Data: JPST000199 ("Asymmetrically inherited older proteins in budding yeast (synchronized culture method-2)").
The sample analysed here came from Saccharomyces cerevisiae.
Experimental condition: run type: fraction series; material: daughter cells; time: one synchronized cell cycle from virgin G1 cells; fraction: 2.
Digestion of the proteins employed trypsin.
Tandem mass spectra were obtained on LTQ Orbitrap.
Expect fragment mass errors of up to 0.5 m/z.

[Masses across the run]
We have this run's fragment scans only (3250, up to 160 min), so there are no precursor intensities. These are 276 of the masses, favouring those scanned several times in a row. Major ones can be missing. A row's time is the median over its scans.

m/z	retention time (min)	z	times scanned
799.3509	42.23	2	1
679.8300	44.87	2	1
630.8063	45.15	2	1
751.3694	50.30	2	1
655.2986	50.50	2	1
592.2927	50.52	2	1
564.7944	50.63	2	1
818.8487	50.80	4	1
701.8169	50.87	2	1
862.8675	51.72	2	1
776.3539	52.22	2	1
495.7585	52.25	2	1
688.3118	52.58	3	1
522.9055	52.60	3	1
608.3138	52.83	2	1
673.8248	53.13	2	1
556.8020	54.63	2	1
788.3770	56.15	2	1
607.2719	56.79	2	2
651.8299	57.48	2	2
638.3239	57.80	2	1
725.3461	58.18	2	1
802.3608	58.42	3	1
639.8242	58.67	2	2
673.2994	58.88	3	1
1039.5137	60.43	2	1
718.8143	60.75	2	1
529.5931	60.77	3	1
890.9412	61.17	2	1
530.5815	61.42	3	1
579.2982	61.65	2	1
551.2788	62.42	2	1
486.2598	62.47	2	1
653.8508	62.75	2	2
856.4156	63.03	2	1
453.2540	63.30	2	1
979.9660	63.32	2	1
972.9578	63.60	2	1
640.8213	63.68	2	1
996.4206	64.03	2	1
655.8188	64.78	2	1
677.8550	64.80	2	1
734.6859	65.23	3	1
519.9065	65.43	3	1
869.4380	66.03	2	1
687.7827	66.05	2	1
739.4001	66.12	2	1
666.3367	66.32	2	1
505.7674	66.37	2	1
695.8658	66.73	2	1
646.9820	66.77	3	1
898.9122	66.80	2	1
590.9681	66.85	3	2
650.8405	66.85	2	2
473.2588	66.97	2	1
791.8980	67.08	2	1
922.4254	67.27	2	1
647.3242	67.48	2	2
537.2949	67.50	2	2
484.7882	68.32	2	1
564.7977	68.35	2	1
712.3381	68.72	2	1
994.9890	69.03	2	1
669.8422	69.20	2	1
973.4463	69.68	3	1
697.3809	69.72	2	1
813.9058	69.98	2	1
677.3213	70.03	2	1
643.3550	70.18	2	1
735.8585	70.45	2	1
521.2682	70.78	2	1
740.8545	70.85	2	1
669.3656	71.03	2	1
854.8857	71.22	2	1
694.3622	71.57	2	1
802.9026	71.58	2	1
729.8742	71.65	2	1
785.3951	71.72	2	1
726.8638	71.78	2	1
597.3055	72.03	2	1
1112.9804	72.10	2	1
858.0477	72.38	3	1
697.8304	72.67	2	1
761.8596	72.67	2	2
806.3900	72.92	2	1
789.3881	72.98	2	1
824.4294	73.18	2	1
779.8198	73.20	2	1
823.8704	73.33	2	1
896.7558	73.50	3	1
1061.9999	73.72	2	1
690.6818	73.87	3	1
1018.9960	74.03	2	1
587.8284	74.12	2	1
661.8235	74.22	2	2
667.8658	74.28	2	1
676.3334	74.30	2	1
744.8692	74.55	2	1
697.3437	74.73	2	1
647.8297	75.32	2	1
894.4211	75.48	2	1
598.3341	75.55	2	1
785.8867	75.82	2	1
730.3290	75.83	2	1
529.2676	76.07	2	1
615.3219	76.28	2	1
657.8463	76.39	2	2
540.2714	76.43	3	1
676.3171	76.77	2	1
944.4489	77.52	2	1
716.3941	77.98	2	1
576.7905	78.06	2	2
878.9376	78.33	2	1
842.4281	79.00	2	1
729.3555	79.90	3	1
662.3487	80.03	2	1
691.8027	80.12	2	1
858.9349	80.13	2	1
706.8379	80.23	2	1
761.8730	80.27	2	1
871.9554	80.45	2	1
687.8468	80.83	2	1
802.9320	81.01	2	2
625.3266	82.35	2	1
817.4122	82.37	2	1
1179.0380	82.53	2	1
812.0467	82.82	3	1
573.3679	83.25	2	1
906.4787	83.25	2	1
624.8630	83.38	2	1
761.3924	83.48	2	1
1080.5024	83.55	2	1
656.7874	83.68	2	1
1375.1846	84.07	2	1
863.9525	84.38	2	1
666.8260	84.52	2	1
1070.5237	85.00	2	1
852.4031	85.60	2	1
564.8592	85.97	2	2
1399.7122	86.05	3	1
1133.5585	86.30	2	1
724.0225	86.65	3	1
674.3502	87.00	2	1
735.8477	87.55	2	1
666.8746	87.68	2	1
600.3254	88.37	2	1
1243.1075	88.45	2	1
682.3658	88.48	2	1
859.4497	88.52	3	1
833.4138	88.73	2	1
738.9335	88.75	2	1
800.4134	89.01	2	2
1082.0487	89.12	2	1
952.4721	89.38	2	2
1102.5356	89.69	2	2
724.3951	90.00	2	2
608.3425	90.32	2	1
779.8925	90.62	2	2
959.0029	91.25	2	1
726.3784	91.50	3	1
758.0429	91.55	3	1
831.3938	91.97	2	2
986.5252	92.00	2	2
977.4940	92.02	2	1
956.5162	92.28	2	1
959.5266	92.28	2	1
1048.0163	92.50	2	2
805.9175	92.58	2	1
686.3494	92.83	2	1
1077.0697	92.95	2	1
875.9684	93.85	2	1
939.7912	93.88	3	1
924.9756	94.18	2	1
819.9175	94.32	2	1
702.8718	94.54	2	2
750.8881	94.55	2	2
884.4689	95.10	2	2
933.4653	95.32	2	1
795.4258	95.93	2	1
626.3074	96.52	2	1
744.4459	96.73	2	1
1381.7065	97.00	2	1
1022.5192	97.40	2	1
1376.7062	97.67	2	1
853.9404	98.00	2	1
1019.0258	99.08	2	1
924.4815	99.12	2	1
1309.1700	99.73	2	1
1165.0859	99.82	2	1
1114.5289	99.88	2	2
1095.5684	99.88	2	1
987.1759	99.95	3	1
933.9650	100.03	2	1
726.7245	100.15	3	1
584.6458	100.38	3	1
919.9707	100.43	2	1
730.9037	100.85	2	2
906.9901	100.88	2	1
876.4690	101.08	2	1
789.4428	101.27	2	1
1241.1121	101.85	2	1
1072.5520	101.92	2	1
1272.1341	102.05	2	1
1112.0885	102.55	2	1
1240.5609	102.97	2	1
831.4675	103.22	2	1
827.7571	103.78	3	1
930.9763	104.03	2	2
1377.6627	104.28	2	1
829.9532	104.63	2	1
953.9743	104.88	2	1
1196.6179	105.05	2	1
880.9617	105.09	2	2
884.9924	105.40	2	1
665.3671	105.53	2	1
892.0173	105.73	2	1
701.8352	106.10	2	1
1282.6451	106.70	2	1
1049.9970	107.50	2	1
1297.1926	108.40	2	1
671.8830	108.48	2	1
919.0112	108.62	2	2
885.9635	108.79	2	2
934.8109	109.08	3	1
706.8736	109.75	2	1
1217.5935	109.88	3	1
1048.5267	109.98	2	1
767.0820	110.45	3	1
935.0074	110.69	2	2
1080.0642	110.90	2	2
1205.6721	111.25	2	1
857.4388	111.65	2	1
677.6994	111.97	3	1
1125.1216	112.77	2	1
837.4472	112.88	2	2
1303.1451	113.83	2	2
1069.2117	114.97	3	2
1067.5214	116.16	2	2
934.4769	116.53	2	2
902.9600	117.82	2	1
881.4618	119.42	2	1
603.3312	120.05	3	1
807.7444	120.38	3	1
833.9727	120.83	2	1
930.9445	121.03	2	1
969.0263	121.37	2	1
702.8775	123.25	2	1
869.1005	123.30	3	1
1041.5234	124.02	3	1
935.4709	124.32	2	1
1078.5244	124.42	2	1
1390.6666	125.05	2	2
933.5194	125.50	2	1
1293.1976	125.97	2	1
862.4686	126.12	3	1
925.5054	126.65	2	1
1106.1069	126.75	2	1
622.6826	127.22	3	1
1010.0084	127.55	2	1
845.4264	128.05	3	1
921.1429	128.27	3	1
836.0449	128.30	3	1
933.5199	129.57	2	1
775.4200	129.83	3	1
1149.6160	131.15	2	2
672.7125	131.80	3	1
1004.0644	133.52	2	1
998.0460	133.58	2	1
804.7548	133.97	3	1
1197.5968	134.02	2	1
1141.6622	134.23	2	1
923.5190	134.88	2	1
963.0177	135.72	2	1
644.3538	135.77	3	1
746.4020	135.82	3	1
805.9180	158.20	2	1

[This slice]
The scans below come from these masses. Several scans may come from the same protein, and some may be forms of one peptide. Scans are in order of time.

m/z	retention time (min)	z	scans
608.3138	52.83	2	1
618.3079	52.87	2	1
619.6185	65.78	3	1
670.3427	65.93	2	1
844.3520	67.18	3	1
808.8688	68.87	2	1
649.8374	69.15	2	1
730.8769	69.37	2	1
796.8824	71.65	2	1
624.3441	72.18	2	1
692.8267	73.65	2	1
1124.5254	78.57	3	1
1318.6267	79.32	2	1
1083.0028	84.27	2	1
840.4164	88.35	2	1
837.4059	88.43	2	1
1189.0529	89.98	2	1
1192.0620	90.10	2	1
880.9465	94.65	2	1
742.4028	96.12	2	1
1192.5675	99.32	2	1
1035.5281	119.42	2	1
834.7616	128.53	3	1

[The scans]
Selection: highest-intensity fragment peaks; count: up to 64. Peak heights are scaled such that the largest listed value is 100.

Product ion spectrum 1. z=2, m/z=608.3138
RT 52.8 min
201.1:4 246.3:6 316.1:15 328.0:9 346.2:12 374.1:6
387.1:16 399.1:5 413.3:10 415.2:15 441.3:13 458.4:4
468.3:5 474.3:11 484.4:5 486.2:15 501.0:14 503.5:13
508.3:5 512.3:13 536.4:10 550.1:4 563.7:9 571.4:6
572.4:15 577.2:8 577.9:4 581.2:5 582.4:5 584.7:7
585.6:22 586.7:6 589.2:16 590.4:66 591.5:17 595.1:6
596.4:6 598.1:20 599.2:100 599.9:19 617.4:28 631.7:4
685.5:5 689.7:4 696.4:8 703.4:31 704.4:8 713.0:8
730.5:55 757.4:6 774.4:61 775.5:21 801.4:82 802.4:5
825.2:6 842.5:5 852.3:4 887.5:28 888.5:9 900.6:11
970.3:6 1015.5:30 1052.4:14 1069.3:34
Top hit: AEDVALNEQVK, probability 99%
From: Probable 26S proteasome regulatory subunit p28 (NAS6, P50086)
Peak annotations: y2 = 246.3 | y3 = 374.1 | y4 = 503.5 | y5 = 617.4 | y6 = 730.5 | y7 = 801.4 | y8 = 900.6 | y9 = 1015.5 | y9++ = 508.3 | b2 = 201.1 | b3 = 316.1 | b4 = 415.2 | b5 = 486.2 | b8 = 842.5 | b9 = 970.3 | b10 = 1069.3 | b5-H2O = 468.3 | b6-H2O = 581.2 | b7-NH3 = 696.4 | b8-NH3 = 825.2 | b10-NH3 = 1052.4 | a4 = 387.1 | a6 = 571.4 | y7 M+1 = 802.4

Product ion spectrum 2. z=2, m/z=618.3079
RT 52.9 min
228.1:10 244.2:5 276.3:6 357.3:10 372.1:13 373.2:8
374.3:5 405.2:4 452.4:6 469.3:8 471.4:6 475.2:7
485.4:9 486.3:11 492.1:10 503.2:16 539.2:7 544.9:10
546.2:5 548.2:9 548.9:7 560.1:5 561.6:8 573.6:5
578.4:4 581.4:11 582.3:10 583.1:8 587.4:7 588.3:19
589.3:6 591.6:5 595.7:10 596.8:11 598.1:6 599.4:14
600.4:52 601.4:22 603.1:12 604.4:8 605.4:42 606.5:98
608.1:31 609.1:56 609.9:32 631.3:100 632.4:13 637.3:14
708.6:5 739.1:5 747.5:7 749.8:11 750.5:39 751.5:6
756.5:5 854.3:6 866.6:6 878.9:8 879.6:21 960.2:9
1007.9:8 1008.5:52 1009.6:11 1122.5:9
Top hit: INEELPEEEK(+6), probability 99%
From: DNA replication licensing factor MCM3 (MCM3, P24279)
Peak annotations: y5 = 637.3 | y6 = 750.5 | y7 = 879.6 | y8 = 1008.5 | y9 = 1122.5 | b2 = 228.1 | b3 = 357.3 | b4 = 486.3 | b5 = 599.4 | b4-NH3 = 469.3 | b5-H2O = 581.4 | precursor-H2O++ = 609.1 | y6 M+1 = 751.5 | y8 M+1 = 1009.6

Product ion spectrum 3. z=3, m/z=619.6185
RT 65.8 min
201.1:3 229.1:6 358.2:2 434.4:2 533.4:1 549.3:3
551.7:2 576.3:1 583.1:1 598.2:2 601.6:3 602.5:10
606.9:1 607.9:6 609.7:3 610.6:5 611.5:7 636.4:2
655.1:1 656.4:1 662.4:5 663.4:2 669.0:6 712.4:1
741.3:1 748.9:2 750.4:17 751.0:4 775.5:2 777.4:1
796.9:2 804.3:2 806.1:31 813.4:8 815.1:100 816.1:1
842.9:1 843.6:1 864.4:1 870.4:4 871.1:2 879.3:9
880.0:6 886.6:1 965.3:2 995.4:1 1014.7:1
Top hit: VEEYDLHTSDIDMQR(+6), probability 99%
From: Kelch repeat-containing protein 1 (KEL1, P38853)
Peak annotations: y7 = 870.4 | y10++ = 611.5 | y11++ = 669.0 | y12++ = 750.4 | y13++ = 815.1 | y14++ = 879.3 | b2 = 229.1 | b5 = 636.4 | y10-H2O++ = 602.5 | y13-H2O++ = 806.1 | a2 = 201.1

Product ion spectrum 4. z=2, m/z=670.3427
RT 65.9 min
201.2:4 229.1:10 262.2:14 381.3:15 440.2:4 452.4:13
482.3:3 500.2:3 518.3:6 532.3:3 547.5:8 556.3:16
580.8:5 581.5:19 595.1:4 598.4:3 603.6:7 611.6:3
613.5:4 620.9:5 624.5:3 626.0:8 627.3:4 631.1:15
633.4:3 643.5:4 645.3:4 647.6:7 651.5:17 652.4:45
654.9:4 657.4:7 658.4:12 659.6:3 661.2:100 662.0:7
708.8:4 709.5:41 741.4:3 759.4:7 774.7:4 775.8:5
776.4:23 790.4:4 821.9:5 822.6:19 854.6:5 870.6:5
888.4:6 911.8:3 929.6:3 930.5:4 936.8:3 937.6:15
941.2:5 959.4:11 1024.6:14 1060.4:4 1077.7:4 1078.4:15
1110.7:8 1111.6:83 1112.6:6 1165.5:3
Top hit: VESSDIQEALSR(+6), probability 99%
From: DNA replication licensing factor MCM4 (MCM4, P30665)
Peak annotations: y3 = 381.3 | y4 = 452.4 | y5 = 581.5 | y6 = 709.5 | y7 = 822.6 | y8 = 937.6 | y9 = 1024.6 | y10 = 1111.6 | y10++ = 556.3 | y11++ = 620.9 | b2 = 229.1 | b5 = 518.3 | b7 = 759.4 | b8 = 888.4 | b9 = 959.4 | y10-H2O++ = 547.5 | b5-H2O = 500.2 | b7-H2O = 741.4 | a2 = 201.2 | precursor-H2O++ = 661.2 | y10 M+1 = 1112.6

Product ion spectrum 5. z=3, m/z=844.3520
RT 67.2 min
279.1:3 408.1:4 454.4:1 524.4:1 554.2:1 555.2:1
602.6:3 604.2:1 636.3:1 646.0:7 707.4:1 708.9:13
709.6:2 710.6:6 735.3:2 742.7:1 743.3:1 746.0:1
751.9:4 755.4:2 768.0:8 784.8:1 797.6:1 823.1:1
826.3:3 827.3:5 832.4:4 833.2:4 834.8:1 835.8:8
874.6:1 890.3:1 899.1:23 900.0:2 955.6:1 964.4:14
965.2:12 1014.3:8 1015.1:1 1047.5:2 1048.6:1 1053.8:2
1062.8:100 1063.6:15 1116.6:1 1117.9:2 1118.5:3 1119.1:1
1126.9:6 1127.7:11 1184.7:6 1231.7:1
Top hit: YDEPVMDFDESRPNENC(cam)TNAK, probability 99%
From: Protein STE12 (STE12, P13574)
Peak annotations: y9 = 1047.5 | y10++ = 602.6 | y11++ = 646.0 | y12++ = 710.6 | y13++ = 768.0 | y15++ = 899.1 | y16++ = 964.4 | y17++ = 1014.3 | y18++ = 1062.8 | y18+++ = 708.9 | y19++ = 1126.9 | y19+++ = 751.9 | b2 = 279.1 | b3 = 408.1 | y9 M+1 = 1048.6

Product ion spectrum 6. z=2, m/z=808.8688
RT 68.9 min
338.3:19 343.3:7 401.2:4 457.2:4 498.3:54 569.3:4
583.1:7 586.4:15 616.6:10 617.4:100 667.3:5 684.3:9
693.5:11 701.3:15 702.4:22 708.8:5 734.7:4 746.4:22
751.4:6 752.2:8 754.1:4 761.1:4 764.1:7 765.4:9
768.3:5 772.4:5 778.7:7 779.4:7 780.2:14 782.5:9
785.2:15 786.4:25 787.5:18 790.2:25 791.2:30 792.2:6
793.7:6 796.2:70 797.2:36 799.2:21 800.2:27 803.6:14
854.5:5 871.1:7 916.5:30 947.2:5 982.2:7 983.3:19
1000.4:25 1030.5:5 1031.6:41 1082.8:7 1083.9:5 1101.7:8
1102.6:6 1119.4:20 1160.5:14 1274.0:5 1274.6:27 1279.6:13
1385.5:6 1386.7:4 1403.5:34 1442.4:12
Top hit: NVENEDIGELC(cam)YR(+6), probability 99%
From: Protein HGH1 (HGH1, P48362)
Peak annotations: y4 = 617.4 | y5 = 746.4 | y6 = 803.6 | y7 = 916.5 | y8 = 1031.6 | y9 = 1160.5 | y10 = 1274.6 | y11 = 1403.5 | y11++ = 702.4 | b3 = 343.3 | b4 = 457.2 | b5 = 586.4 | b6 = 701.3 | b9 = 1000.4 | y11-H2O++ = 693.5 | b5-NH3 = 569.3 | b6-NH3 = 684.3 | b8-NH3 = 854.5 | y6-NH3 or a7 = 786.4 | precursor-H2O++ = 800.2

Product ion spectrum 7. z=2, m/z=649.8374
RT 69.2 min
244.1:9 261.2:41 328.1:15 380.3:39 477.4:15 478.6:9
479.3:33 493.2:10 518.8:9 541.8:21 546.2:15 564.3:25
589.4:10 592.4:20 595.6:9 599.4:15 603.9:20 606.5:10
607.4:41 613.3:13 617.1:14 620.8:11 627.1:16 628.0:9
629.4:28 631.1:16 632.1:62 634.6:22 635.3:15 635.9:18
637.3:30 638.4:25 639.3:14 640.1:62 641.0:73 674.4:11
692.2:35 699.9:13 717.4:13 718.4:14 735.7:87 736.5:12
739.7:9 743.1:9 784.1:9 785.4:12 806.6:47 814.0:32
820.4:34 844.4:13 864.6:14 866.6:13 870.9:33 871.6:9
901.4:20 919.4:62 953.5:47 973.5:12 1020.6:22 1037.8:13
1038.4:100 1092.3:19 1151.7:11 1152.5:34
Top hit: DTEFAQQVLNK(+6), probability 99%
From: Superkiller protein 3 (SKI3, P17883)
Peak annotations: y3 = 380.3 | y4 = 479.3 | y5 = 607.4 | y7 = 806.6 | y8 = 953.5 | y8++ = 477.4 | y10++ = 592.4 | b4 = 493.2 | b5 = 564.3 | b6 = 692.2 | b7 = 820.4 | b8 = 919.4 | y6-NH3 = 718.4 | b3-H2O = 328.1 | b5-H2O = 546.2 | b8-H2O = 901.4 | precursor-H2O++ = 641.0

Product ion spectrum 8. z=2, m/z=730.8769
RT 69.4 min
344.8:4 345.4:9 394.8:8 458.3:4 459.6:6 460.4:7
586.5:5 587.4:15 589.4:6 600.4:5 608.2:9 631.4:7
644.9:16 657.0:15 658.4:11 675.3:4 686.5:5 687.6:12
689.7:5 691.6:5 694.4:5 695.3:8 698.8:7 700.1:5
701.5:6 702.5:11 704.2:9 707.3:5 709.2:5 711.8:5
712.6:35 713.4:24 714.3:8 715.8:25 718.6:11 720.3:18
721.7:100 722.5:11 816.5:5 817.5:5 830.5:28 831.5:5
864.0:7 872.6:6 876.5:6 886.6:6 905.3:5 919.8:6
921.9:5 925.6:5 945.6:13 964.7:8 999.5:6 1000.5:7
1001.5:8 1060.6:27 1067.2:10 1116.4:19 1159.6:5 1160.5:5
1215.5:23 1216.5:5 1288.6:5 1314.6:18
Top hit: ATDIDDKLEDVVK, probability 99%
From: Ubiquitin carboxyl-terminal hydrolase 12 (UBP12, P39538)
Peak annotations: y3 = 345.4 | y4 = 460.4 | y5 = 589.4 | y6 = 702.5 | y7 = 830.5 | y8 = 945.6 | y9 = 1060.6 | y10++ = 587.4 | y11 = 1288.6 | y11++ = 644.9 | y12++ = 695.3 | b6 = 631.4 | b8 = 872.6 | b9 = 1001.5 | b10 = 1116.4 | b11 = 1215.5 | b11++ = 608.2 | b12 = 1314.6 | precursor-H2O++ = 721.7 | y7 M+1 = 831.5 | b11 M+1 = 1216.5

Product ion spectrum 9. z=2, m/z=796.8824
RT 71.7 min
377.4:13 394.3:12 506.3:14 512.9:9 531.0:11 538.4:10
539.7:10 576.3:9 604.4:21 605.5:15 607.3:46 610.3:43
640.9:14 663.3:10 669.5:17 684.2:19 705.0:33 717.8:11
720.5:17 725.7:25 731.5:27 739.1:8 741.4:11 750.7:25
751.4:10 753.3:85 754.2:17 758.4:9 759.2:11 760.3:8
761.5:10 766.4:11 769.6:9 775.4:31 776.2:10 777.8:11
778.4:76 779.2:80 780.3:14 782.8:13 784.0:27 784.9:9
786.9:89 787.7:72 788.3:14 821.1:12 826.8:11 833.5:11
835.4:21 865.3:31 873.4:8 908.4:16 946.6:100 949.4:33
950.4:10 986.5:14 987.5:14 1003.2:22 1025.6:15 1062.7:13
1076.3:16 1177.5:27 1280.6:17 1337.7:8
Top hit: LAAC(cam)DLNDITETTR, probability 99%
From: Leucine carboxyl methyltransferase 1 (PPM1, Q04081)
Peak annotations: y4 = 506.3 | y5 = 607.3 | y7 = 835.4 | y8 = 949.4 | y10 = 1177.5 | y11 = 1337.7 | y11++ = 669.5 | y12++ = 705.0 | b7 = 758.4 | b8 = 873.4 | b9 = 986.5 | y8 M+1 = 950.4

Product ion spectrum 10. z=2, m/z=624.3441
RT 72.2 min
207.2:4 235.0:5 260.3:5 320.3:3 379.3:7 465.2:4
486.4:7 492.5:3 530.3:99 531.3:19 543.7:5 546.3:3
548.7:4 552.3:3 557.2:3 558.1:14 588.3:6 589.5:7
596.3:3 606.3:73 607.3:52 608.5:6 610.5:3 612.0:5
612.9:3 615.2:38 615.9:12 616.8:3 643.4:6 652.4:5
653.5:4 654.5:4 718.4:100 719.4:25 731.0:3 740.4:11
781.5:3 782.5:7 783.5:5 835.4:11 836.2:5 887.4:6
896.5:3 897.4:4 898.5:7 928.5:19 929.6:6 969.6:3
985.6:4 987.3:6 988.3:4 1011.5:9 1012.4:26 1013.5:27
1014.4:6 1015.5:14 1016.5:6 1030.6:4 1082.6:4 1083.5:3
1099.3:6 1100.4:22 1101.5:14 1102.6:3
Top hit: ILK(+6)DEIPIGED, probability 98%
From: Trafficking protein particle complex subunit BET3 (BET3, P36149)
Peak annotations: y5 = 530.3 | y6 = 643.4 | y8 = 887.4 | b6 = 718.4 | b8 = 928.5 | b9 = 985.6 | b10++ = 558.1 | b5-NH3 = 588.3 | precursor-H2O++ = 615.2 | y5 M+1 = 531.3 | b6 M+1 = 719.4 | b8 M+1 = 929.6

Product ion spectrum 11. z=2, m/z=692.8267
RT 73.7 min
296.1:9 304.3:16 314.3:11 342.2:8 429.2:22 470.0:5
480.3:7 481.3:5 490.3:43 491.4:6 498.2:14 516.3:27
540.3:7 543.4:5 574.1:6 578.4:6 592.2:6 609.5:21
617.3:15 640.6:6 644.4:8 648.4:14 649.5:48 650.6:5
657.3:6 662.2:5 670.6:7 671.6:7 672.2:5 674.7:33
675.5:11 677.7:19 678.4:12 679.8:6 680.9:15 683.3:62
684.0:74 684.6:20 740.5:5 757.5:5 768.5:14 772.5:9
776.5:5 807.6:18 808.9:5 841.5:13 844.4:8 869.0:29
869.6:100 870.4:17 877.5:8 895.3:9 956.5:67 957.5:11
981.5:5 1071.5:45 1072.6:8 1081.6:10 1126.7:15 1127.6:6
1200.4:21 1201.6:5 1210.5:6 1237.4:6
Top hit: SPEDSPYLWER(+6), probability 99%
From: Glycogen debranching enzyme (GDB1, Q06625)
Peak annotations: y4 = 609.5 | y5 = 772.5 | y6 = 869.6 | y7 = 956.5 | y8 = 1071.5 | y9 = 1200.4 | y10++ = 649.5 | b3 = 314.3 | b4 = 429.2 | b5 = 516.3 | b7 = 776.5 | b3-H2O = 296.1 | b5-H2O = 498.2 | precursor-H2O++ = 684.0 | y6 M+1 = 870.4 | y7 M+1 = 957.5 | y8 M+1 = 1072.6 | y9 M+1 = 1201.6

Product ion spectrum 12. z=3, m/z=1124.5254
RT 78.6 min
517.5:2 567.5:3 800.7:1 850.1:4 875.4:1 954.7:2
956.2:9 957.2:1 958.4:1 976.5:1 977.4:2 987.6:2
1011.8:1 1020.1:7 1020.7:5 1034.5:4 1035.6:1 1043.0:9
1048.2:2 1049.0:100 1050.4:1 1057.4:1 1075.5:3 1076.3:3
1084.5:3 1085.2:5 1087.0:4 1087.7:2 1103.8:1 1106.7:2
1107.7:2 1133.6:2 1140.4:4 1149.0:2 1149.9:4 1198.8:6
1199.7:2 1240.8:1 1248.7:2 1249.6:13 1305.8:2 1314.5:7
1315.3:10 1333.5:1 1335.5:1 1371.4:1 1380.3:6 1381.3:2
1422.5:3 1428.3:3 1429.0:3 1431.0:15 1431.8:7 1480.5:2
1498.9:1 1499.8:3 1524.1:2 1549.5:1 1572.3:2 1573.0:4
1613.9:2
Top hit: IDPSVTMMTVEEKPDVTYSDVGGC(cam)KDQIEK, probability 99%
From: 26S proteasome regulatory subunit 7 homolog (RPT1, P33299)
Peak annotations: y4 = 517.5 | y9 = 1034.5 | y10 = 1133.6 | y10++ = 567.5 | y15++ = 850.1 | y17++ = 956.2 | y18++ = 1020.1 | y19++ = 1084.5 | y20++ = 1149.0 | y21++ = 1198.8 | y23++ = 1314.5 | y24++ = 1380.3 | y25++ = 1431.0 | y28++ = 1572.3 | y29+++ = 1087.0 | b10 = 1075.5 | b26++ = 1428.3 | y9 M+1 = 1035.6

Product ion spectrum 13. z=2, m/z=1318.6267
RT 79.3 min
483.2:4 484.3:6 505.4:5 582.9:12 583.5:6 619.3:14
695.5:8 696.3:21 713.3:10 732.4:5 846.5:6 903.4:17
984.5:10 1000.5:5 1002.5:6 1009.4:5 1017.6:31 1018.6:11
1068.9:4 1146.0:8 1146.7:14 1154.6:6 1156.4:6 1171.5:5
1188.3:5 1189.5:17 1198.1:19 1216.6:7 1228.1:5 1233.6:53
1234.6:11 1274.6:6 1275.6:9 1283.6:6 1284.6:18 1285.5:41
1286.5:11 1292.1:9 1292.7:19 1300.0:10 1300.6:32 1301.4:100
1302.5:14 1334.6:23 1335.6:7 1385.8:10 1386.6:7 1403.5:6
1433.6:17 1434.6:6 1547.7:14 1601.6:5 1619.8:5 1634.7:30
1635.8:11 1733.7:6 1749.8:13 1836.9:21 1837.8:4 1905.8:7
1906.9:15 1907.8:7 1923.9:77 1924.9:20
Top hit: QISGDVISSDSNVTSENGNINNMIK, probability 99%
From: Trafficking protein particle complex subunit 33 (TRS33, Q99394)
Peak annotations: y4 = 505.4 | y5 = 619.3 | y6 = 732.4 | y7 = 846.5 | y8 = 903.4 | y9 = 1017.6 | y10 = 1146.7 | y11 = 1233.6 | y12 = 1334.6 | y13 = 1433.6 | y14 = 1547.7 | y15 = 1634.7 | y16 = 1749.8 | y17 = 1836.9 | y18 = 1923.9 | y22++ = 1154.6 | y23++ = 1198.1 | b7 = 713.3 | b10 = 1002.5 | b14 = 1403.5 | b16 = 1619.8 | b17 = 1733.7 | y9-NH3 = 1000.5 | y11-NH3 = 1216.6 | y18-H2O = 1905.8 | y18-NH3 = 1906.9 | b5-H2O = 483.2 | b5-NH3 = 484.3 | b7-H2O = 695.5 | b7-NH3 = 696.3 | b10-H2O = 984.5 | b13-H2O = 1284.6 | b13-NH3 = 1285.5 | b14-H2O = 1385.8 | b16-H2O = 1601.6 | a13 = 1274.6 | y9 M+1 = 1018.6 | y11 M+1 = 1234.6 | b13-NH3 M+1 = 1286.5 | y12 M+1 = 1335.6 | y13 M+1 = 1434.6 | y15 M+1 = 1635.8 | y17 M+1 = 1837.8 | y18-NH3 M+1 = 1907.8 | y18 M+1 = 1924.9

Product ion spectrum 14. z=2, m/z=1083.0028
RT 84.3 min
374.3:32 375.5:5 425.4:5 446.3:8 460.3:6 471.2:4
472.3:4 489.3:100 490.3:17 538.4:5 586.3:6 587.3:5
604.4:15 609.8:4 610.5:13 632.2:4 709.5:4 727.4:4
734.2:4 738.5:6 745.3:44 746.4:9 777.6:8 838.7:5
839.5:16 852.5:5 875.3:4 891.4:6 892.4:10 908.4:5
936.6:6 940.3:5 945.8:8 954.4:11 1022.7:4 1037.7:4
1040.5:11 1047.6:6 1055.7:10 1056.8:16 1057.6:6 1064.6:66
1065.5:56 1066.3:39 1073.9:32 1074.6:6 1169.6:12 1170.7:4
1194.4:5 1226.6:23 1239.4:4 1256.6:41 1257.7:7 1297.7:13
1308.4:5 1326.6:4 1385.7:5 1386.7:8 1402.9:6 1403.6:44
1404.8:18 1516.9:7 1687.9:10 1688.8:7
Top hit: QFSDGNIFSNTDTQGQLMR(+6), probability 99%
From: Vacuolar-sorting protein BRO1 (BRO1, P48582)
Peak annotations: y3 = 425.4 | y5 = 610.5 | y6 = 738.5 | y7 = 839.5 | y8 = 954.4 | y9 = 1055.7 | y10 = 1169.6 | y11 = 1256.6 | y12 = 1403.6 | y13 = 1516.9 | y15 = 1687.9 | y17++ = 945.8 | b12 = 1326.6 | y9-H2O = 1037.7 | y12-H2O = 1385.7 | y12-NH3 = 1386.7 | b4-H2O = 460.3 | b6-NH3 = 632.2 | b7-NH3 = 745.3 | b8-H2O = 891.4 | b8-NH3 = 892.4 | b11-NH3 = 1194.4 | precursor-H2O++ = 1073.9 | b7-NH3 M+1 = 746.4 | y10 M+1 = 1170.7 | y11 M+1 = 1257.7 | y12 M+1 = 1404.8 | y15 M+1 = 1688.8

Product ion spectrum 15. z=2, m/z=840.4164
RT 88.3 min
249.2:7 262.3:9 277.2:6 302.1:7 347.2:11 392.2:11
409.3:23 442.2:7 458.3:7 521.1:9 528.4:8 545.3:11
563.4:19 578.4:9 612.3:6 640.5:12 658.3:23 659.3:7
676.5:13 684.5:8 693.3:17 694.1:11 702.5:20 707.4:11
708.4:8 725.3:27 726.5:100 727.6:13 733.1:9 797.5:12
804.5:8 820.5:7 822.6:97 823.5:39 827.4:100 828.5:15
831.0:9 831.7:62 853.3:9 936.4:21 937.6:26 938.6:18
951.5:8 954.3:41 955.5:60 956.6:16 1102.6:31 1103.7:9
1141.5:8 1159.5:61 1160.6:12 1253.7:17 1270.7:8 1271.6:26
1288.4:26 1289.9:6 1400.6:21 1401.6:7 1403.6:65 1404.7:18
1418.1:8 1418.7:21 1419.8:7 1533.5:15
Top hit: YIDEGFQTPTLFDK(+6), probability 99%
From: U3 small nucleolar RNA-associated protein 22 (UTP22, P53254)
Peak annotations: y4 = 528.4 | y6 = 726.5 | y7 = 827.4 | y8 = 955.5 | y9 = 1102.6 | y10 = 1159.5 | y12 = 1403.6 | y12++ = 702.5 | b2 = 277.2 | b3 = 392.2 | b4 = 521.1 | b6 = 725.3 | b7 = 853.3 | b8 = 954.3 | y5-NH3 = 612.3 | y10-H2O = 1141.5 | y11-H2O = 1270.7 | y11-NH3 = 1271.6 | y12-H2O++ = 693.3 | b8-H2O = 936.4 | a2 = 249.2 | precursor-H2O++ = 831.7 | y6 M+1 = 727.6 | y7 M+1 = 828.5 | y8 M+1 = 956.6 | y9 M+1 = 1103.7 | y10 M+1 = 1160.6 | y12 M+1 = 1404.7

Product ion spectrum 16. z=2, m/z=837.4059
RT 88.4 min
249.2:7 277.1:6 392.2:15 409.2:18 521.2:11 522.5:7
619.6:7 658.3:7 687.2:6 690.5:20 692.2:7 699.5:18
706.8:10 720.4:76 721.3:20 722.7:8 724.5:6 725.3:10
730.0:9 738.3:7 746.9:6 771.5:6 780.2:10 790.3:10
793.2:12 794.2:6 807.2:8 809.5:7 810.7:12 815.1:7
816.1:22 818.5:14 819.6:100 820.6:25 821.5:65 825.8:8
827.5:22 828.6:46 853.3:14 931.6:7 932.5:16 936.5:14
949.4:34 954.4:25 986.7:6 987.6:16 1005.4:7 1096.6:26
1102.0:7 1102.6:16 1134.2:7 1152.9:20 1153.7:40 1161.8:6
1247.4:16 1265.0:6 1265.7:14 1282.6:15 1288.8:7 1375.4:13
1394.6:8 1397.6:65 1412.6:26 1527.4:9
Compared with scan 15, the neutral mass is about 6.02 Da lighter. Shared peaks include scan 15's b2, b3, b4, b6, b7 and b8. Moved by the same mass: scan 15's y4 to 522.5, y6 to 720.4, y7 to 821.5, y8 to 949.4, y9 to 1096.6.
Top hit: YIDEGFQTPTLFDK, probability 99%
From: U3 small nucleolar RNA-associated protein 22 (UTP22, P53254)
Peak annotations: y3 = 409.2 | y4 = 522.5 | y6 = 720.4 | y7 = 821.5 | y8 = 949.4 | y9 = 1096.6 | y10 = 1153.7 | y11 = 1282.6 | y12 = 1397.6 | y12++ = 699.5 | b2 = 277.1 | b3 = 392.2 | b4 = 521.2 | b6 = 725.3 | b7 = 853.3 | b8 = 954.4 | b11 = 1265.7 | b12 = 1412.6 | y8-H2O = 931.6 | y8-NH3 = 932.5 | y12-H2O++ = 690.5 | y13-H2O++ = 746.9 | b8-H2O = 936.5 | b12-H2O = 1394.6 | a2 = 249.2 | precursor-H2O++ = 828.6 | y6 M+1 = 721.3

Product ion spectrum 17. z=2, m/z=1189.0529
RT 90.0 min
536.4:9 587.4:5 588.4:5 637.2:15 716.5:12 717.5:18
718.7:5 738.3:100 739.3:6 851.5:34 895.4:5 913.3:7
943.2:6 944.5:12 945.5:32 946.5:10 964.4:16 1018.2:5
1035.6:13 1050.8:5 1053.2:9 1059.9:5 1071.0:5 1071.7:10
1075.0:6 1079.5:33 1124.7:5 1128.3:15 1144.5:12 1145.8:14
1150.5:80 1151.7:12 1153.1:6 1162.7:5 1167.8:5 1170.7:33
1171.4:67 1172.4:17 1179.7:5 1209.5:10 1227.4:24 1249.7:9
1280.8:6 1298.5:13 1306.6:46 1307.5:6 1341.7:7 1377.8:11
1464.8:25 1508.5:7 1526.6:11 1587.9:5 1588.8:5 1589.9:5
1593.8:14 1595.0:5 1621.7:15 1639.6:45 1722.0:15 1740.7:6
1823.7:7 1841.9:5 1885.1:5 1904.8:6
Top hit: VETYYQESAGVADLITTC(cam)SGGR, probability 99%
From: Glycerol-3-phosphate dehydrogenase [NAD(+)] 2, mitochondrial (GPD2, P41911)
Peak annotations: y6 = 637.2 | y7 = 738.3 | y8 = 851.5 | y9 = 964.4 | y10 = 1079.5 | y11 = 1150.5 | y12 = 1249.7 | y13 = 1306.6 | y14 = 1377.8 | y15 = 1464.8 | y16 = 1593.8 | y17 = 1722.0 | y18++ = 943.2 | y20++ = 1075.0 | b7 = 913.3 | b9 = 1071.7 | b10 = 1128.3 | b11 = 1227.4 | b12 = 1298.5 | b14 = 1526.6 | b15 = 1639.6 | b16 = 1740.7 | b17 = 1841.9 | b7-H2O = 895.4 | b11-H2O = 1209.5 | b14-H2O = 1508.5 | b15-H2O = 1621.7 | b17-H2O = 1823.7 | y7 M+1 = 739.3 | y13 M+1 = 1307.5 | y16 M+1 = 1595.0

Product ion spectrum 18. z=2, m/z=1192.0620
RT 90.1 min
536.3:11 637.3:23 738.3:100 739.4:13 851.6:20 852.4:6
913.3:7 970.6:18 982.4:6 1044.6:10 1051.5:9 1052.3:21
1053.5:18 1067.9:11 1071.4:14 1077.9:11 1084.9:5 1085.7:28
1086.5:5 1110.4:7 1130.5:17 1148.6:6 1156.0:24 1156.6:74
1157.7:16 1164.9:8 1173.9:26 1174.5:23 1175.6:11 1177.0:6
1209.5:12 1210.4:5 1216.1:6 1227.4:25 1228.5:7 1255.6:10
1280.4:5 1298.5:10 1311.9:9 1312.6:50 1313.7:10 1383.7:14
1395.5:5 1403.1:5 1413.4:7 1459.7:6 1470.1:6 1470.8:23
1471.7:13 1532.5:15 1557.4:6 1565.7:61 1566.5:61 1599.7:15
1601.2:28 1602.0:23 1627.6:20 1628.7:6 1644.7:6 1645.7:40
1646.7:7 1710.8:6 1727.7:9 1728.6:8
Against scan 17, this peptide measures about 6.02 Da heavier. Shared peaks include that scan's b7, b9, b11 and b12. Moved by the same mass: that scan's y9 to 970.6, y10 to 1085.7, y11 to 1156.6, y12 to 1255.6, y13 to 1312.6.
Top hit: VETYYQESAGVADLITTC(cam)SGGR(+6), probability 90%
From: Glycerol-3-phosphate dehydrogenase [NAD(+)] 2, mitochondrial (GPD2, P41911)
Peak annotations: y9 = 970.6 | y10 = 1085.7 | y11 = 1156.6 | y12 = 1255.6 | y13 = 1312.6 | y14 = 1383.7 | y15 = 1470.8 | y16 = 1599.7 | y17 = 1727.7 | y20++ = 1077.9 | b7 = 913.3 | b9 = 1071.4 | b11 = 1227.4 | b12 = 1298.5 | y17-NH3 = 1710.8 | b8-H2O = 982.4 | b10-H2O = 1110.4 | b11-H2O = 1209.5 | b13-H2O = 1395.5 | y10 M+1 = 1086.5 | y11 M+1 = 1157.7 | b11 M+1 = 1228.5 | y13 M+1 = 1313.7 | y15 M+1 = 1471.7 | y17 M+1 = 1728.6

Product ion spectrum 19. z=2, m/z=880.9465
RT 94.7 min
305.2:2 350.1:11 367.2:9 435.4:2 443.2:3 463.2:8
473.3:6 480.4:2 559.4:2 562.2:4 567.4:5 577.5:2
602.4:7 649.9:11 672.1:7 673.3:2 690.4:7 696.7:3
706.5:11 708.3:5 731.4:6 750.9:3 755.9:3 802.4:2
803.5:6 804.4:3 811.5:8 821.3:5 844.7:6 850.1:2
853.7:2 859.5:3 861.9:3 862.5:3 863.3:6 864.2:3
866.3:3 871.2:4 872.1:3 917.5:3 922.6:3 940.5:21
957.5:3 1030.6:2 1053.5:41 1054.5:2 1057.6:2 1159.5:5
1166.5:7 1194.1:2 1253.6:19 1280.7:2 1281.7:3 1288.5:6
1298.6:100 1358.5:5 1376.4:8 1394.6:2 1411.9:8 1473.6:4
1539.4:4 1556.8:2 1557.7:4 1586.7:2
Top hit: SYVIPDELLEEGQLR, probability 90%
From: Cytochrome c oxidase subunit 2 (COX2, P00410)
Peak annotations: y4 = 473.3 | y5 = 602.4 | y6 = 731.4 | y8 = 957.5 | y11 = 1298.6 | y11++ = 649.9 | y12 = 1411.9 | y12++ = 706.5 | y13++ = 755.9 | b3 = 350.1 | b4 = 463.2 | b8 = 917.5 | b9 = 1030.6 | b10 = 1159.5 | b11 = 1288.5 | b13 = 1473.6 | b14 = 1586.7 | y8-NH3 = 940.5 | y11-H2O = 1280.7 | y11-NH3 = 1281.7 | y12-NH3 = 1394.6

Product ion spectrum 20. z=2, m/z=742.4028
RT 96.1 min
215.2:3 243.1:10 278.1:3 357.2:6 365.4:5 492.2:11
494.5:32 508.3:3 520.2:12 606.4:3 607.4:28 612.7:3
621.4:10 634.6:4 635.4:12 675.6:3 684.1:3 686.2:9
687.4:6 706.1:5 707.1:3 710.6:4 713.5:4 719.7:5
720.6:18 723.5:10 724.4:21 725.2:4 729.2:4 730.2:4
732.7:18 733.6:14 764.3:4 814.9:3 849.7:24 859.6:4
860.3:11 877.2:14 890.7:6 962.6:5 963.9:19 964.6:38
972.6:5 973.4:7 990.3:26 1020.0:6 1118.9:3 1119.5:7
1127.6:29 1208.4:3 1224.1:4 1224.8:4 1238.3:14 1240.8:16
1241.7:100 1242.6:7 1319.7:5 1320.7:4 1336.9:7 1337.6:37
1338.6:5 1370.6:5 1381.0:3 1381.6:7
Top hit: FLKFIDTVMQNK, probability 85%
From: U3 small nucleolar RNA-associated protein 12 (DIP2, Q12220)
Peak annotations: y4 = 520.2 | y6 = 720.6 | y11 = 1336.9 | b6 = 764.3 | b8 = 964.6 | b11 = 1337.6 | a4 = 508.3 | a5 = 621.4 | b2-H2O or y2-H2O = 243.1 | b11 M+1 = 1338.6

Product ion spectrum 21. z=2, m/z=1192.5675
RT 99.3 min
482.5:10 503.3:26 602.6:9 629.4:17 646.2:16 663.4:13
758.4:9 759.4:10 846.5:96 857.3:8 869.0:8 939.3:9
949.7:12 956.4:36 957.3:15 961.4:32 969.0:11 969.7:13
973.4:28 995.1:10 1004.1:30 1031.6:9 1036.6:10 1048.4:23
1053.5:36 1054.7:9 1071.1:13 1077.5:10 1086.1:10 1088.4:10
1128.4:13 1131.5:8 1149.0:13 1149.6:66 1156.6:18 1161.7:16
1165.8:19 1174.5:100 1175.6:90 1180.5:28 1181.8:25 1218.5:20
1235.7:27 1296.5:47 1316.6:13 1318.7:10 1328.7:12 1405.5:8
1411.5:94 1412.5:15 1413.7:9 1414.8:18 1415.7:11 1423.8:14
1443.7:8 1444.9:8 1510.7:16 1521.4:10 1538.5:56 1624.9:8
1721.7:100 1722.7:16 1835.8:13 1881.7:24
Top hit: MFVGNNPNVDFTSDPFVNIEK, probability 99%
From: Steryl acetyl hydrolase 1 (SAY1, P53324)
Peak annotations: y4 = 503.3 | y7 = 846.5 | y8 = 961.4 | y9 = 1048.4 | y10 = 1149.6 | y11 = 1296.5 | y12 = 1411.5 | y13 = 1510.7 | y14 = 1624.9 | y15 = 1721.7 | y16 = 1835.8 | y18++ = 1004.1 | y19++ = 1053.5 | b6 = 663.4 | b9 = 973.4 | b10 = 1088.4 | b14 = 1538.5 | b17 = 1881.7 | y10-H2O = 1131.5 | b6-NH3 = 646.2 | b8-NH3 = 857.3 | b9-NH3 = 956.4 | b11-NH3 = 1218.5 | b13-H2O = 1405.5 | b9-NH3 M+1 = 957.3 | y12 M+1 = 1412.5 | y15 M+1 = 1722.7

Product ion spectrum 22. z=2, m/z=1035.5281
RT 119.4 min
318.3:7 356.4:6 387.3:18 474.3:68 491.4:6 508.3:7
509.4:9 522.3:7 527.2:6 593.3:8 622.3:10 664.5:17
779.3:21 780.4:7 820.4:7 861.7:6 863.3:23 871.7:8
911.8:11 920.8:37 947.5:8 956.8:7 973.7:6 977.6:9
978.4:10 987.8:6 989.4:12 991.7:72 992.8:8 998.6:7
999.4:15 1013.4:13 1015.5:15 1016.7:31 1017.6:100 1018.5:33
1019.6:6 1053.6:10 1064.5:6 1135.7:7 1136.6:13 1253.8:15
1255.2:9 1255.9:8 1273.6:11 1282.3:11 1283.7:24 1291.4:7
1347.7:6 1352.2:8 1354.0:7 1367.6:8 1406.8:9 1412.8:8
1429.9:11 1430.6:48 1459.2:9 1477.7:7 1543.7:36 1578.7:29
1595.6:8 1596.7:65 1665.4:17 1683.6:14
Top hit: SAAPSIIFFDEIDALSPDR(+6), probability 99%
From: ATPase family gene 2 protein (AFG2, P32794)
Peak annotations: y5 = 593.3 | y6 = 664.5 | y7 = 779.3 | y10 = 1136.6 | y11 = 1283.7 | y12 = 1430.6 | y13 = 1543.7 | y16++ = 920.8 | y17++ = 956.8 | y18++ = 991.7 | b6 = 527.2 | b12 = 1291.4 | b13 = 1406.8 | b14 = 1477.7 | y17-H2O++ = 947.5 | b6-H2O = 509.4 | b7-H2O = 622.3 | b12-H2O = 1273.6 | y7 M+1 = 780.4

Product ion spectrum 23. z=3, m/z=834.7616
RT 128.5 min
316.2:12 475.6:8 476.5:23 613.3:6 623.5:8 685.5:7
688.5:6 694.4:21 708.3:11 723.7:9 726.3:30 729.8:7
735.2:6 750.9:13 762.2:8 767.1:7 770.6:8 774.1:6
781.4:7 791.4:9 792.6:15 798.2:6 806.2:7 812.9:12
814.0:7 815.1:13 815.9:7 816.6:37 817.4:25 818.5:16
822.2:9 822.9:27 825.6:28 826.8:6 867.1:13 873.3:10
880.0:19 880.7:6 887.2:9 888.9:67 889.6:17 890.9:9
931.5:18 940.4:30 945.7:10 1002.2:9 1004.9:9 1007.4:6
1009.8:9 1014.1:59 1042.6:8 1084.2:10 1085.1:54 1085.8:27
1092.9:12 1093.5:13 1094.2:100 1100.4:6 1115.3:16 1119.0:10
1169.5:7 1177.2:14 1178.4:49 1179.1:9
Top hit: DAEPVTIFEIGC(cam)GAGNTFFPILK(+6), probability 90%
From: tRNA(Thr) (cytosine(32)-N(3))-methyltransferase (ABP140, Q08641)
Peak annotations: y4 = 476.5 | y5 = 623.5 | y6 = 770.6 | y9 = 1042.6 | y13++ = 694.4 | y14++ = 750.9 | y16++ = 888.9 | y17++ = 945.7 | y20++ = 1094.2 | b3 = 316.2 | b6 = 613.3 | b7 = 726.3 | b8 = 873.3 | b10 = 1115.3 | b16++ = 816.6 | b17++ = 867.1 | b18++ = 940.4 | b19++ = 1014.1 | b21++ = 1119.0 | y13-H2O++ = 685.5 | y16-H2O++ = 880.0 | y20-H2O++ = 1085.1 | b7-H2O = 708.3 | b18-H2O++ = 931.5 | b19-H2O++ = 1004.9

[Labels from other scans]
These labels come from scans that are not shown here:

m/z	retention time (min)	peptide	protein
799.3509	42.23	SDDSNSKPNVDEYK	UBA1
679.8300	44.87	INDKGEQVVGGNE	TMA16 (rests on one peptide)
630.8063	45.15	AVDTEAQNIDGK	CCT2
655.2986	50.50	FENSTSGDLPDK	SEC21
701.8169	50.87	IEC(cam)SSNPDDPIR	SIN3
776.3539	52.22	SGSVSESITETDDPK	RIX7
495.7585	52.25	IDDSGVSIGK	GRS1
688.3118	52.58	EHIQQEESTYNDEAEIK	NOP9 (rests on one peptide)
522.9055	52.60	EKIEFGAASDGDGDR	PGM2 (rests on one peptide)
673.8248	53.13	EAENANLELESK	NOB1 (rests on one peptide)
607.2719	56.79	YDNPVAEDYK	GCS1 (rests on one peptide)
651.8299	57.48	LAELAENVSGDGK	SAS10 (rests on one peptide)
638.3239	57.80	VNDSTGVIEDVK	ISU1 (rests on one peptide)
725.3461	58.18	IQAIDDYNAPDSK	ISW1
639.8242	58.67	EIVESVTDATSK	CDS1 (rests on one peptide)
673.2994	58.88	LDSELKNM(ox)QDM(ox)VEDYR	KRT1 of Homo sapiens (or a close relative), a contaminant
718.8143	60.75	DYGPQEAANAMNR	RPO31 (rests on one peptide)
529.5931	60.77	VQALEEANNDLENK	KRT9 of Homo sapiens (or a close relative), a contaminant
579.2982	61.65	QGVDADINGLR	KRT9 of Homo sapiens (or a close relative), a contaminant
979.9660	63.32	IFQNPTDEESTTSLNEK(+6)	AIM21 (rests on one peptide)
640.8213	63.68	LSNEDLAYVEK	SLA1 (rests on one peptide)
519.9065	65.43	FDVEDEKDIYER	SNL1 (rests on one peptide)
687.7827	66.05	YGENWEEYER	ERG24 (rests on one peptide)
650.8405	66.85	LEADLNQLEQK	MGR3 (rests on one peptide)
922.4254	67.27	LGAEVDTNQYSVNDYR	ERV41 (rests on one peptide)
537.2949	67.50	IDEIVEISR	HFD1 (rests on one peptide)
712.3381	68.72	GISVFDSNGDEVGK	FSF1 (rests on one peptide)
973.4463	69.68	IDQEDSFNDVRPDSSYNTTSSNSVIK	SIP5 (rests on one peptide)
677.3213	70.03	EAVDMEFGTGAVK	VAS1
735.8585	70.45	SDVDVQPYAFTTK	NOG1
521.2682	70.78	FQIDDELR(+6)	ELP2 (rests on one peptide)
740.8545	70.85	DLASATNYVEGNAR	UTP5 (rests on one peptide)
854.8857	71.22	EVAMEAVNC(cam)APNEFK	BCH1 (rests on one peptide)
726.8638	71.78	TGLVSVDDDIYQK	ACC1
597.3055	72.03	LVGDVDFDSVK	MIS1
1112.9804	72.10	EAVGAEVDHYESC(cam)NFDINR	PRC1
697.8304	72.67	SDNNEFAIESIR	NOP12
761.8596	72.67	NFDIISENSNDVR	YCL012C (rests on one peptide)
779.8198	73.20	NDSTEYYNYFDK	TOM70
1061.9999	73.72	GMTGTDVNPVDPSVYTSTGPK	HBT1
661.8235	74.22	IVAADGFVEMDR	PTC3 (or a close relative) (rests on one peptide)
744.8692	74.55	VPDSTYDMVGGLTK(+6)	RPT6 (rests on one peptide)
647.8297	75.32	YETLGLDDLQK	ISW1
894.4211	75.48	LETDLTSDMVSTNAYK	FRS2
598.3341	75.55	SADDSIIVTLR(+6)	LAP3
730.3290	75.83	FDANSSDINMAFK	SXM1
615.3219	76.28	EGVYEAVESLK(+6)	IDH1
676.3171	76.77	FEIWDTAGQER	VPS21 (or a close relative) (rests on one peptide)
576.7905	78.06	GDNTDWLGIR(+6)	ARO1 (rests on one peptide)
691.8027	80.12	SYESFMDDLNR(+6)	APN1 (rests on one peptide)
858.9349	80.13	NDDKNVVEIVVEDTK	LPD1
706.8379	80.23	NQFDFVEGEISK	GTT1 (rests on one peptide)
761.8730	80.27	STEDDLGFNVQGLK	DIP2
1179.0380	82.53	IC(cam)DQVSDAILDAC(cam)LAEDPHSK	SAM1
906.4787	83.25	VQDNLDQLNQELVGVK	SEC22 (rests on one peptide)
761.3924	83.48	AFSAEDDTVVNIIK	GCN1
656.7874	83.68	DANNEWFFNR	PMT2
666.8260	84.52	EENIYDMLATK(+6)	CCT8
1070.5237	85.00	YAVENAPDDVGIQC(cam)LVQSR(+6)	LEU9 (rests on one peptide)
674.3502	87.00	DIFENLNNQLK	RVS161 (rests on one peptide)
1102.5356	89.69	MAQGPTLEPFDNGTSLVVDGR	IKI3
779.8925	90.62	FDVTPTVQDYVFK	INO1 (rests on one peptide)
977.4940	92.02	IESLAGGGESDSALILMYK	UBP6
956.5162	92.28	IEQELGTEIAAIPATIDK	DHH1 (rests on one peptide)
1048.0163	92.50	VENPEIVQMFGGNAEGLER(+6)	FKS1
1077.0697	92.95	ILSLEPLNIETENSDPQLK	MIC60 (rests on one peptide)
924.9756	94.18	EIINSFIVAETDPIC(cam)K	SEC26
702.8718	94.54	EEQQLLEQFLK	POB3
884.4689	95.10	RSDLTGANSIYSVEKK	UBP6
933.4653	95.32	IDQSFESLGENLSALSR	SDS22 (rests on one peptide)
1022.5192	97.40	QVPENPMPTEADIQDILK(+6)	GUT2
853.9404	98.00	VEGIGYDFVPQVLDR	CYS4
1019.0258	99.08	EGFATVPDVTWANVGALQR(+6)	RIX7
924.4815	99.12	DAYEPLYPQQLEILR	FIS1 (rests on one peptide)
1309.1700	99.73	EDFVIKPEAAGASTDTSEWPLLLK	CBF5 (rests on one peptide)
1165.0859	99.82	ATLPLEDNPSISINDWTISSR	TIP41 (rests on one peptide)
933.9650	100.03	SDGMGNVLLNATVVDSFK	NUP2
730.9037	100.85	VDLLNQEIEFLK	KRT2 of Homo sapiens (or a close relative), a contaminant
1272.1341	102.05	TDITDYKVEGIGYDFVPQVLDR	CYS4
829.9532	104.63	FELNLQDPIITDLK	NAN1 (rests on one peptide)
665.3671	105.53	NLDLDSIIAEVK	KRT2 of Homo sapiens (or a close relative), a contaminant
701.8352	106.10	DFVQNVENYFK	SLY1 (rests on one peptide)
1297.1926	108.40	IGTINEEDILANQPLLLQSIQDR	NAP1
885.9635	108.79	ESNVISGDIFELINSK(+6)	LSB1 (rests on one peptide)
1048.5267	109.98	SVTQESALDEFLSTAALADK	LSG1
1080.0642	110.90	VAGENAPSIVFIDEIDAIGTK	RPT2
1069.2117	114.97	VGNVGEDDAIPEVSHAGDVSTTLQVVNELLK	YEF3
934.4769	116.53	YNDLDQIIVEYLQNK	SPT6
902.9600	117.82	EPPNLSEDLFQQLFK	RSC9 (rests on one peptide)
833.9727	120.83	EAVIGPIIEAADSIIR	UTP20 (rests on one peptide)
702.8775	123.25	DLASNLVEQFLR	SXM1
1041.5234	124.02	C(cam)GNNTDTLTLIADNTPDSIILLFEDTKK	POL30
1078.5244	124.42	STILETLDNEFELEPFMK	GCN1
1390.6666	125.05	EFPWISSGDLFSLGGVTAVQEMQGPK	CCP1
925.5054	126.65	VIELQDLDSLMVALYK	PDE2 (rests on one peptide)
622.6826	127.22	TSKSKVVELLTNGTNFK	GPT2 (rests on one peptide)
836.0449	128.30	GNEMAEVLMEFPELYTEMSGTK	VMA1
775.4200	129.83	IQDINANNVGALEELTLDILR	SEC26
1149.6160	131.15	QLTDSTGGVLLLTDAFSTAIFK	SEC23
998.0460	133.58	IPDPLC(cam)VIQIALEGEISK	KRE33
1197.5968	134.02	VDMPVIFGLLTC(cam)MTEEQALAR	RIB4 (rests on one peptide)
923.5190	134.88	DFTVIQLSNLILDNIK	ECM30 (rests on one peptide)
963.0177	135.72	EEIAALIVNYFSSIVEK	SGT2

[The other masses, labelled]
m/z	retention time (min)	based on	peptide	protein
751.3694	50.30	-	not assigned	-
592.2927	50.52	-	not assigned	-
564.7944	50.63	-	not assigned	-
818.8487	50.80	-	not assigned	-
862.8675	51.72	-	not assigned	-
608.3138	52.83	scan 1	AEDVALNEQVK	NAS6
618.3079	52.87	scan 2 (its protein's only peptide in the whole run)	INEELPEEEK(+6)	MCM3 (rests on one peptide)
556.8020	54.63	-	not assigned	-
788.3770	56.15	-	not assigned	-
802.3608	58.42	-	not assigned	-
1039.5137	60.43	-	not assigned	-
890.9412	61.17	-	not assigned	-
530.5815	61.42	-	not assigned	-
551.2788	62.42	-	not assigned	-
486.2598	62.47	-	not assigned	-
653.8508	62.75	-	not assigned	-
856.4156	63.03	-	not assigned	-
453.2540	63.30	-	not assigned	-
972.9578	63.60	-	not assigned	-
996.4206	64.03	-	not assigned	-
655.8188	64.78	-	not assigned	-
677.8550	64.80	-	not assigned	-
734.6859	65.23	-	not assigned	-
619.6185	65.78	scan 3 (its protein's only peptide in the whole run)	VEEYDLHTSDIDMQR(+6)	KEL1 (rests on one peptide)
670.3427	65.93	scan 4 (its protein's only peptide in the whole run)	VESSDIQEALSR(+6)	MCM4 (rests on one peptide)
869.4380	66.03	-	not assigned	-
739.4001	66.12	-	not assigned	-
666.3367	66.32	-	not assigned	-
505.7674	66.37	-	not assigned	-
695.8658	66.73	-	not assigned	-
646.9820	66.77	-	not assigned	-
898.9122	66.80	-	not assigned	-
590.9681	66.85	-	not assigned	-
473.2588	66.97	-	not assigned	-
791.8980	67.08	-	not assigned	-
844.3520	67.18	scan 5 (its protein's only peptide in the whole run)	YDEPVMDFDESRPNENC(cam)TNAK	STE12 (rests on one peptide)
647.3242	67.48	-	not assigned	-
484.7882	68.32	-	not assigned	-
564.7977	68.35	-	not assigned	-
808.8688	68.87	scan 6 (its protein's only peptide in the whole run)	NVENEDIGELC(cam)YR(+6)	HGH1 (rests on one peptide)
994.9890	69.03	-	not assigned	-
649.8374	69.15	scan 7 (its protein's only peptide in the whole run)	DTEFAQQVLNK(+6)	SKI3 (rests on one peptide)
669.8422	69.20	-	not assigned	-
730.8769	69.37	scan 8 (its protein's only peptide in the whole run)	ATDIDDKLEDVVK	UBP12 (rests on one peptide)
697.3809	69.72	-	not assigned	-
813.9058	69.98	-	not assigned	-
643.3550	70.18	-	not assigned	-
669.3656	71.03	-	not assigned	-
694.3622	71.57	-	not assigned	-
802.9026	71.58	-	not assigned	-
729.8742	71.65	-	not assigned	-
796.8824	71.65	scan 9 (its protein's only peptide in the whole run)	LAAC(cam)DLNDITETTR	PPM1 (rests on one peptide)
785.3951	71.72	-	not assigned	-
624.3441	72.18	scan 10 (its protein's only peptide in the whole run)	ILK(+6)DEIPIGED	BET3 (rests on one peptide)
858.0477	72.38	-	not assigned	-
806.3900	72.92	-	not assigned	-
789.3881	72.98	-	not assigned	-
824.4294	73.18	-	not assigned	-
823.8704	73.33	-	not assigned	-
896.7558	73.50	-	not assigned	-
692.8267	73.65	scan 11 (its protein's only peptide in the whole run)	SPEDSPYLWER(+6)	GDB1 (rests on one peptide)
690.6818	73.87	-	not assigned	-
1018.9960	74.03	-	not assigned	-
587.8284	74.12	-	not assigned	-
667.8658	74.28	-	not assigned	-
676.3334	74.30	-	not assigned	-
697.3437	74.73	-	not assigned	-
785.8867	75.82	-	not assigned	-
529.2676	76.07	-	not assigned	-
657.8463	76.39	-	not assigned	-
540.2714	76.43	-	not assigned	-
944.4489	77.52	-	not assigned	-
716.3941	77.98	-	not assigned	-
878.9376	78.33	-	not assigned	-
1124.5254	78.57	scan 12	IDPSVTMMTVEEKPDVTYSDVGGC(cam)KDQIEK	RPT1
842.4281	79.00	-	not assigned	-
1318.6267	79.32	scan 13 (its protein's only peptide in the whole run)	QISGDVISSDSNVTSENGNINNMIK	TRS33 (rests on one peptide)
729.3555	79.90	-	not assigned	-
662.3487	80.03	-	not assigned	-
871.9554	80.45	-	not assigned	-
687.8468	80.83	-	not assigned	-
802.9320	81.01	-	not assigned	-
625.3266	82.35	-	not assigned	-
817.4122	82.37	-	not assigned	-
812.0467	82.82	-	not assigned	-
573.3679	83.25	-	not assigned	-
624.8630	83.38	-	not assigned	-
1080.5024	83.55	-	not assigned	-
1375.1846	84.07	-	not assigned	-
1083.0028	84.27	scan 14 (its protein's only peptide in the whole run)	QFSDGNIFSNTDTQGQLMR(+6)	BRO1 (rests on one peptide)
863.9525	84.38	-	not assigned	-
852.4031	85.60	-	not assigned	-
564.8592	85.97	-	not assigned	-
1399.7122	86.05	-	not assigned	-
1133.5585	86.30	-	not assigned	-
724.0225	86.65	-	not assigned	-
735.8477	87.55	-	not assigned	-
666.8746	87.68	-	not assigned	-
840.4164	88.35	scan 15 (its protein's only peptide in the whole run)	YIDEGFQTPTLFDK(+6)	UTP22 (rests on one peptide)
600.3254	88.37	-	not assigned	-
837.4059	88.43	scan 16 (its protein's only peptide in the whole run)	YIDEGFQTPTLFDK	UTP22 (rests on one peptide)
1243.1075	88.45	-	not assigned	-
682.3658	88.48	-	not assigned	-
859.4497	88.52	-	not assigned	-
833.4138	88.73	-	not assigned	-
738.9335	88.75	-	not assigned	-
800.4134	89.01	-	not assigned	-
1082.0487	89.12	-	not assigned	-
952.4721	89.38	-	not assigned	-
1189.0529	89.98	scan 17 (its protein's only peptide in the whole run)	VETYYQESAGVADLITTC(cam)SGGR	GPD2 (rests on one peptide)
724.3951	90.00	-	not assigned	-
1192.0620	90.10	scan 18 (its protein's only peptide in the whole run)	VETYYQESAGVADLITTC(cam)SGGR(+6)	GPD2 (rests on one peptide)
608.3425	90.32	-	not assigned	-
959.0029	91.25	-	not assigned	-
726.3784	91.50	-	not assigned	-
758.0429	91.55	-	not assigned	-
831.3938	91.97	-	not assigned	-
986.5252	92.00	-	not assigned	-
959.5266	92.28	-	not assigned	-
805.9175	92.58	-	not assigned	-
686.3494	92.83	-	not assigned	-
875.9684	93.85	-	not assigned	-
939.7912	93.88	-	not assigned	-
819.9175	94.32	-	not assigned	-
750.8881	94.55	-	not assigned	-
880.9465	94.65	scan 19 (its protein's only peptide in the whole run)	SYVIPDELLEEGQLR	COX2 (rests on one peptide)
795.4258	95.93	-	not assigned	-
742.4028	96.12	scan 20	FLKFIDTVMQNK	DIP2
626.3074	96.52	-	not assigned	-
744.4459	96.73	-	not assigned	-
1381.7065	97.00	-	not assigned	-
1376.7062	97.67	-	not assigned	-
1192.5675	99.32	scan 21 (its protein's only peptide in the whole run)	MFVGNNPNVDFTSDPFVNIEK	SAY1 (rests on one peptide)
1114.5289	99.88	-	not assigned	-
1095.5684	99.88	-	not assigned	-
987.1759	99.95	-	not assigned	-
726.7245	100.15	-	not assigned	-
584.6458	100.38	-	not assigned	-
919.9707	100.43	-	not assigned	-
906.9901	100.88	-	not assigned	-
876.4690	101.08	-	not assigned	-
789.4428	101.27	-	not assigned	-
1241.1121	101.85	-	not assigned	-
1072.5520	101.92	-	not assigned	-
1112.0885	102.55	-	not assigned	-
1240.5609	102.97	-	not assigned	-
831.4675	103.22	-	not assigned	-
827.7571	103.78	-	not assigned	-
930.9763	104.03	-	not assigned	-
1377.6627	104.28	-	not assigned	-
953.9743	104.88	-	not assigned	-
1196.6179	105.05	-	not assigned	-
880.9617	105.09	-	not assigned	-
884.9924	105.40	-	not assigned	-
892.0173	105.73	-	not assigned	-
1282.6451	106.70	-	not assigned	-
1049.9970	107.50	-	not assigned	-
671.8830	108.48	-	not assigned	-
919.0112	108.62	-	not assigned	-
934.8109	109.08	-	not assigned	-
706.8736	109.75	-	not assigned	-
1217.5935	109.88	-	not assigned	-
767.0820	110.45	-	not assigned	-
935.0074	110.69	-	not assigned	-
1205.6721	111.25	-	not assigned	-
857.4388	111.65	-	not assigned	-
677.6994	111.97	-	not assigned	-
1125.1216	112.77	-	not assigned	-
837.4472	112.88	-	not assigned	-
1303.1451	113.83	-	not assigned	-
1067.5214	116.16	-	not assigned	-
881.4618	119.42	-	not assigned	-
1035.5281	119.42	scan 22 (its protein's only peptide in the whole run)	SAAPSIIFFDEIDALSPDR(+6)	AFG2 (rests on one peptide)
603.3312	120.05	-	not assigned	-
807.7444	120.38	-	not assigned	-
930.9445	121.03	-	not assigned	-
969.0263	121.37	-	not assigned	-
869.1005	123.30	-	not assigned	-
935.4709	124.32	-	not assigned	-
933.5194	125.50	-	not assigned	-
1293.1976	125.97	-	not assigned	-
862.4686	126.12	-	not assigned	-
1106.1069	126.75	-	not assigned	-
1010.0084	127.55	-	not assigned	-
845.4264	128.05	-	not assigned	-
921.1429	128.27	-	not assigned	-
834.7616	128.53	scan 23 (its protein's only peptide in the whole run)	DAEPVTIFEIGC(cam)GAGNTFFPILK(+6)	ABP140 (rests on one peptide)
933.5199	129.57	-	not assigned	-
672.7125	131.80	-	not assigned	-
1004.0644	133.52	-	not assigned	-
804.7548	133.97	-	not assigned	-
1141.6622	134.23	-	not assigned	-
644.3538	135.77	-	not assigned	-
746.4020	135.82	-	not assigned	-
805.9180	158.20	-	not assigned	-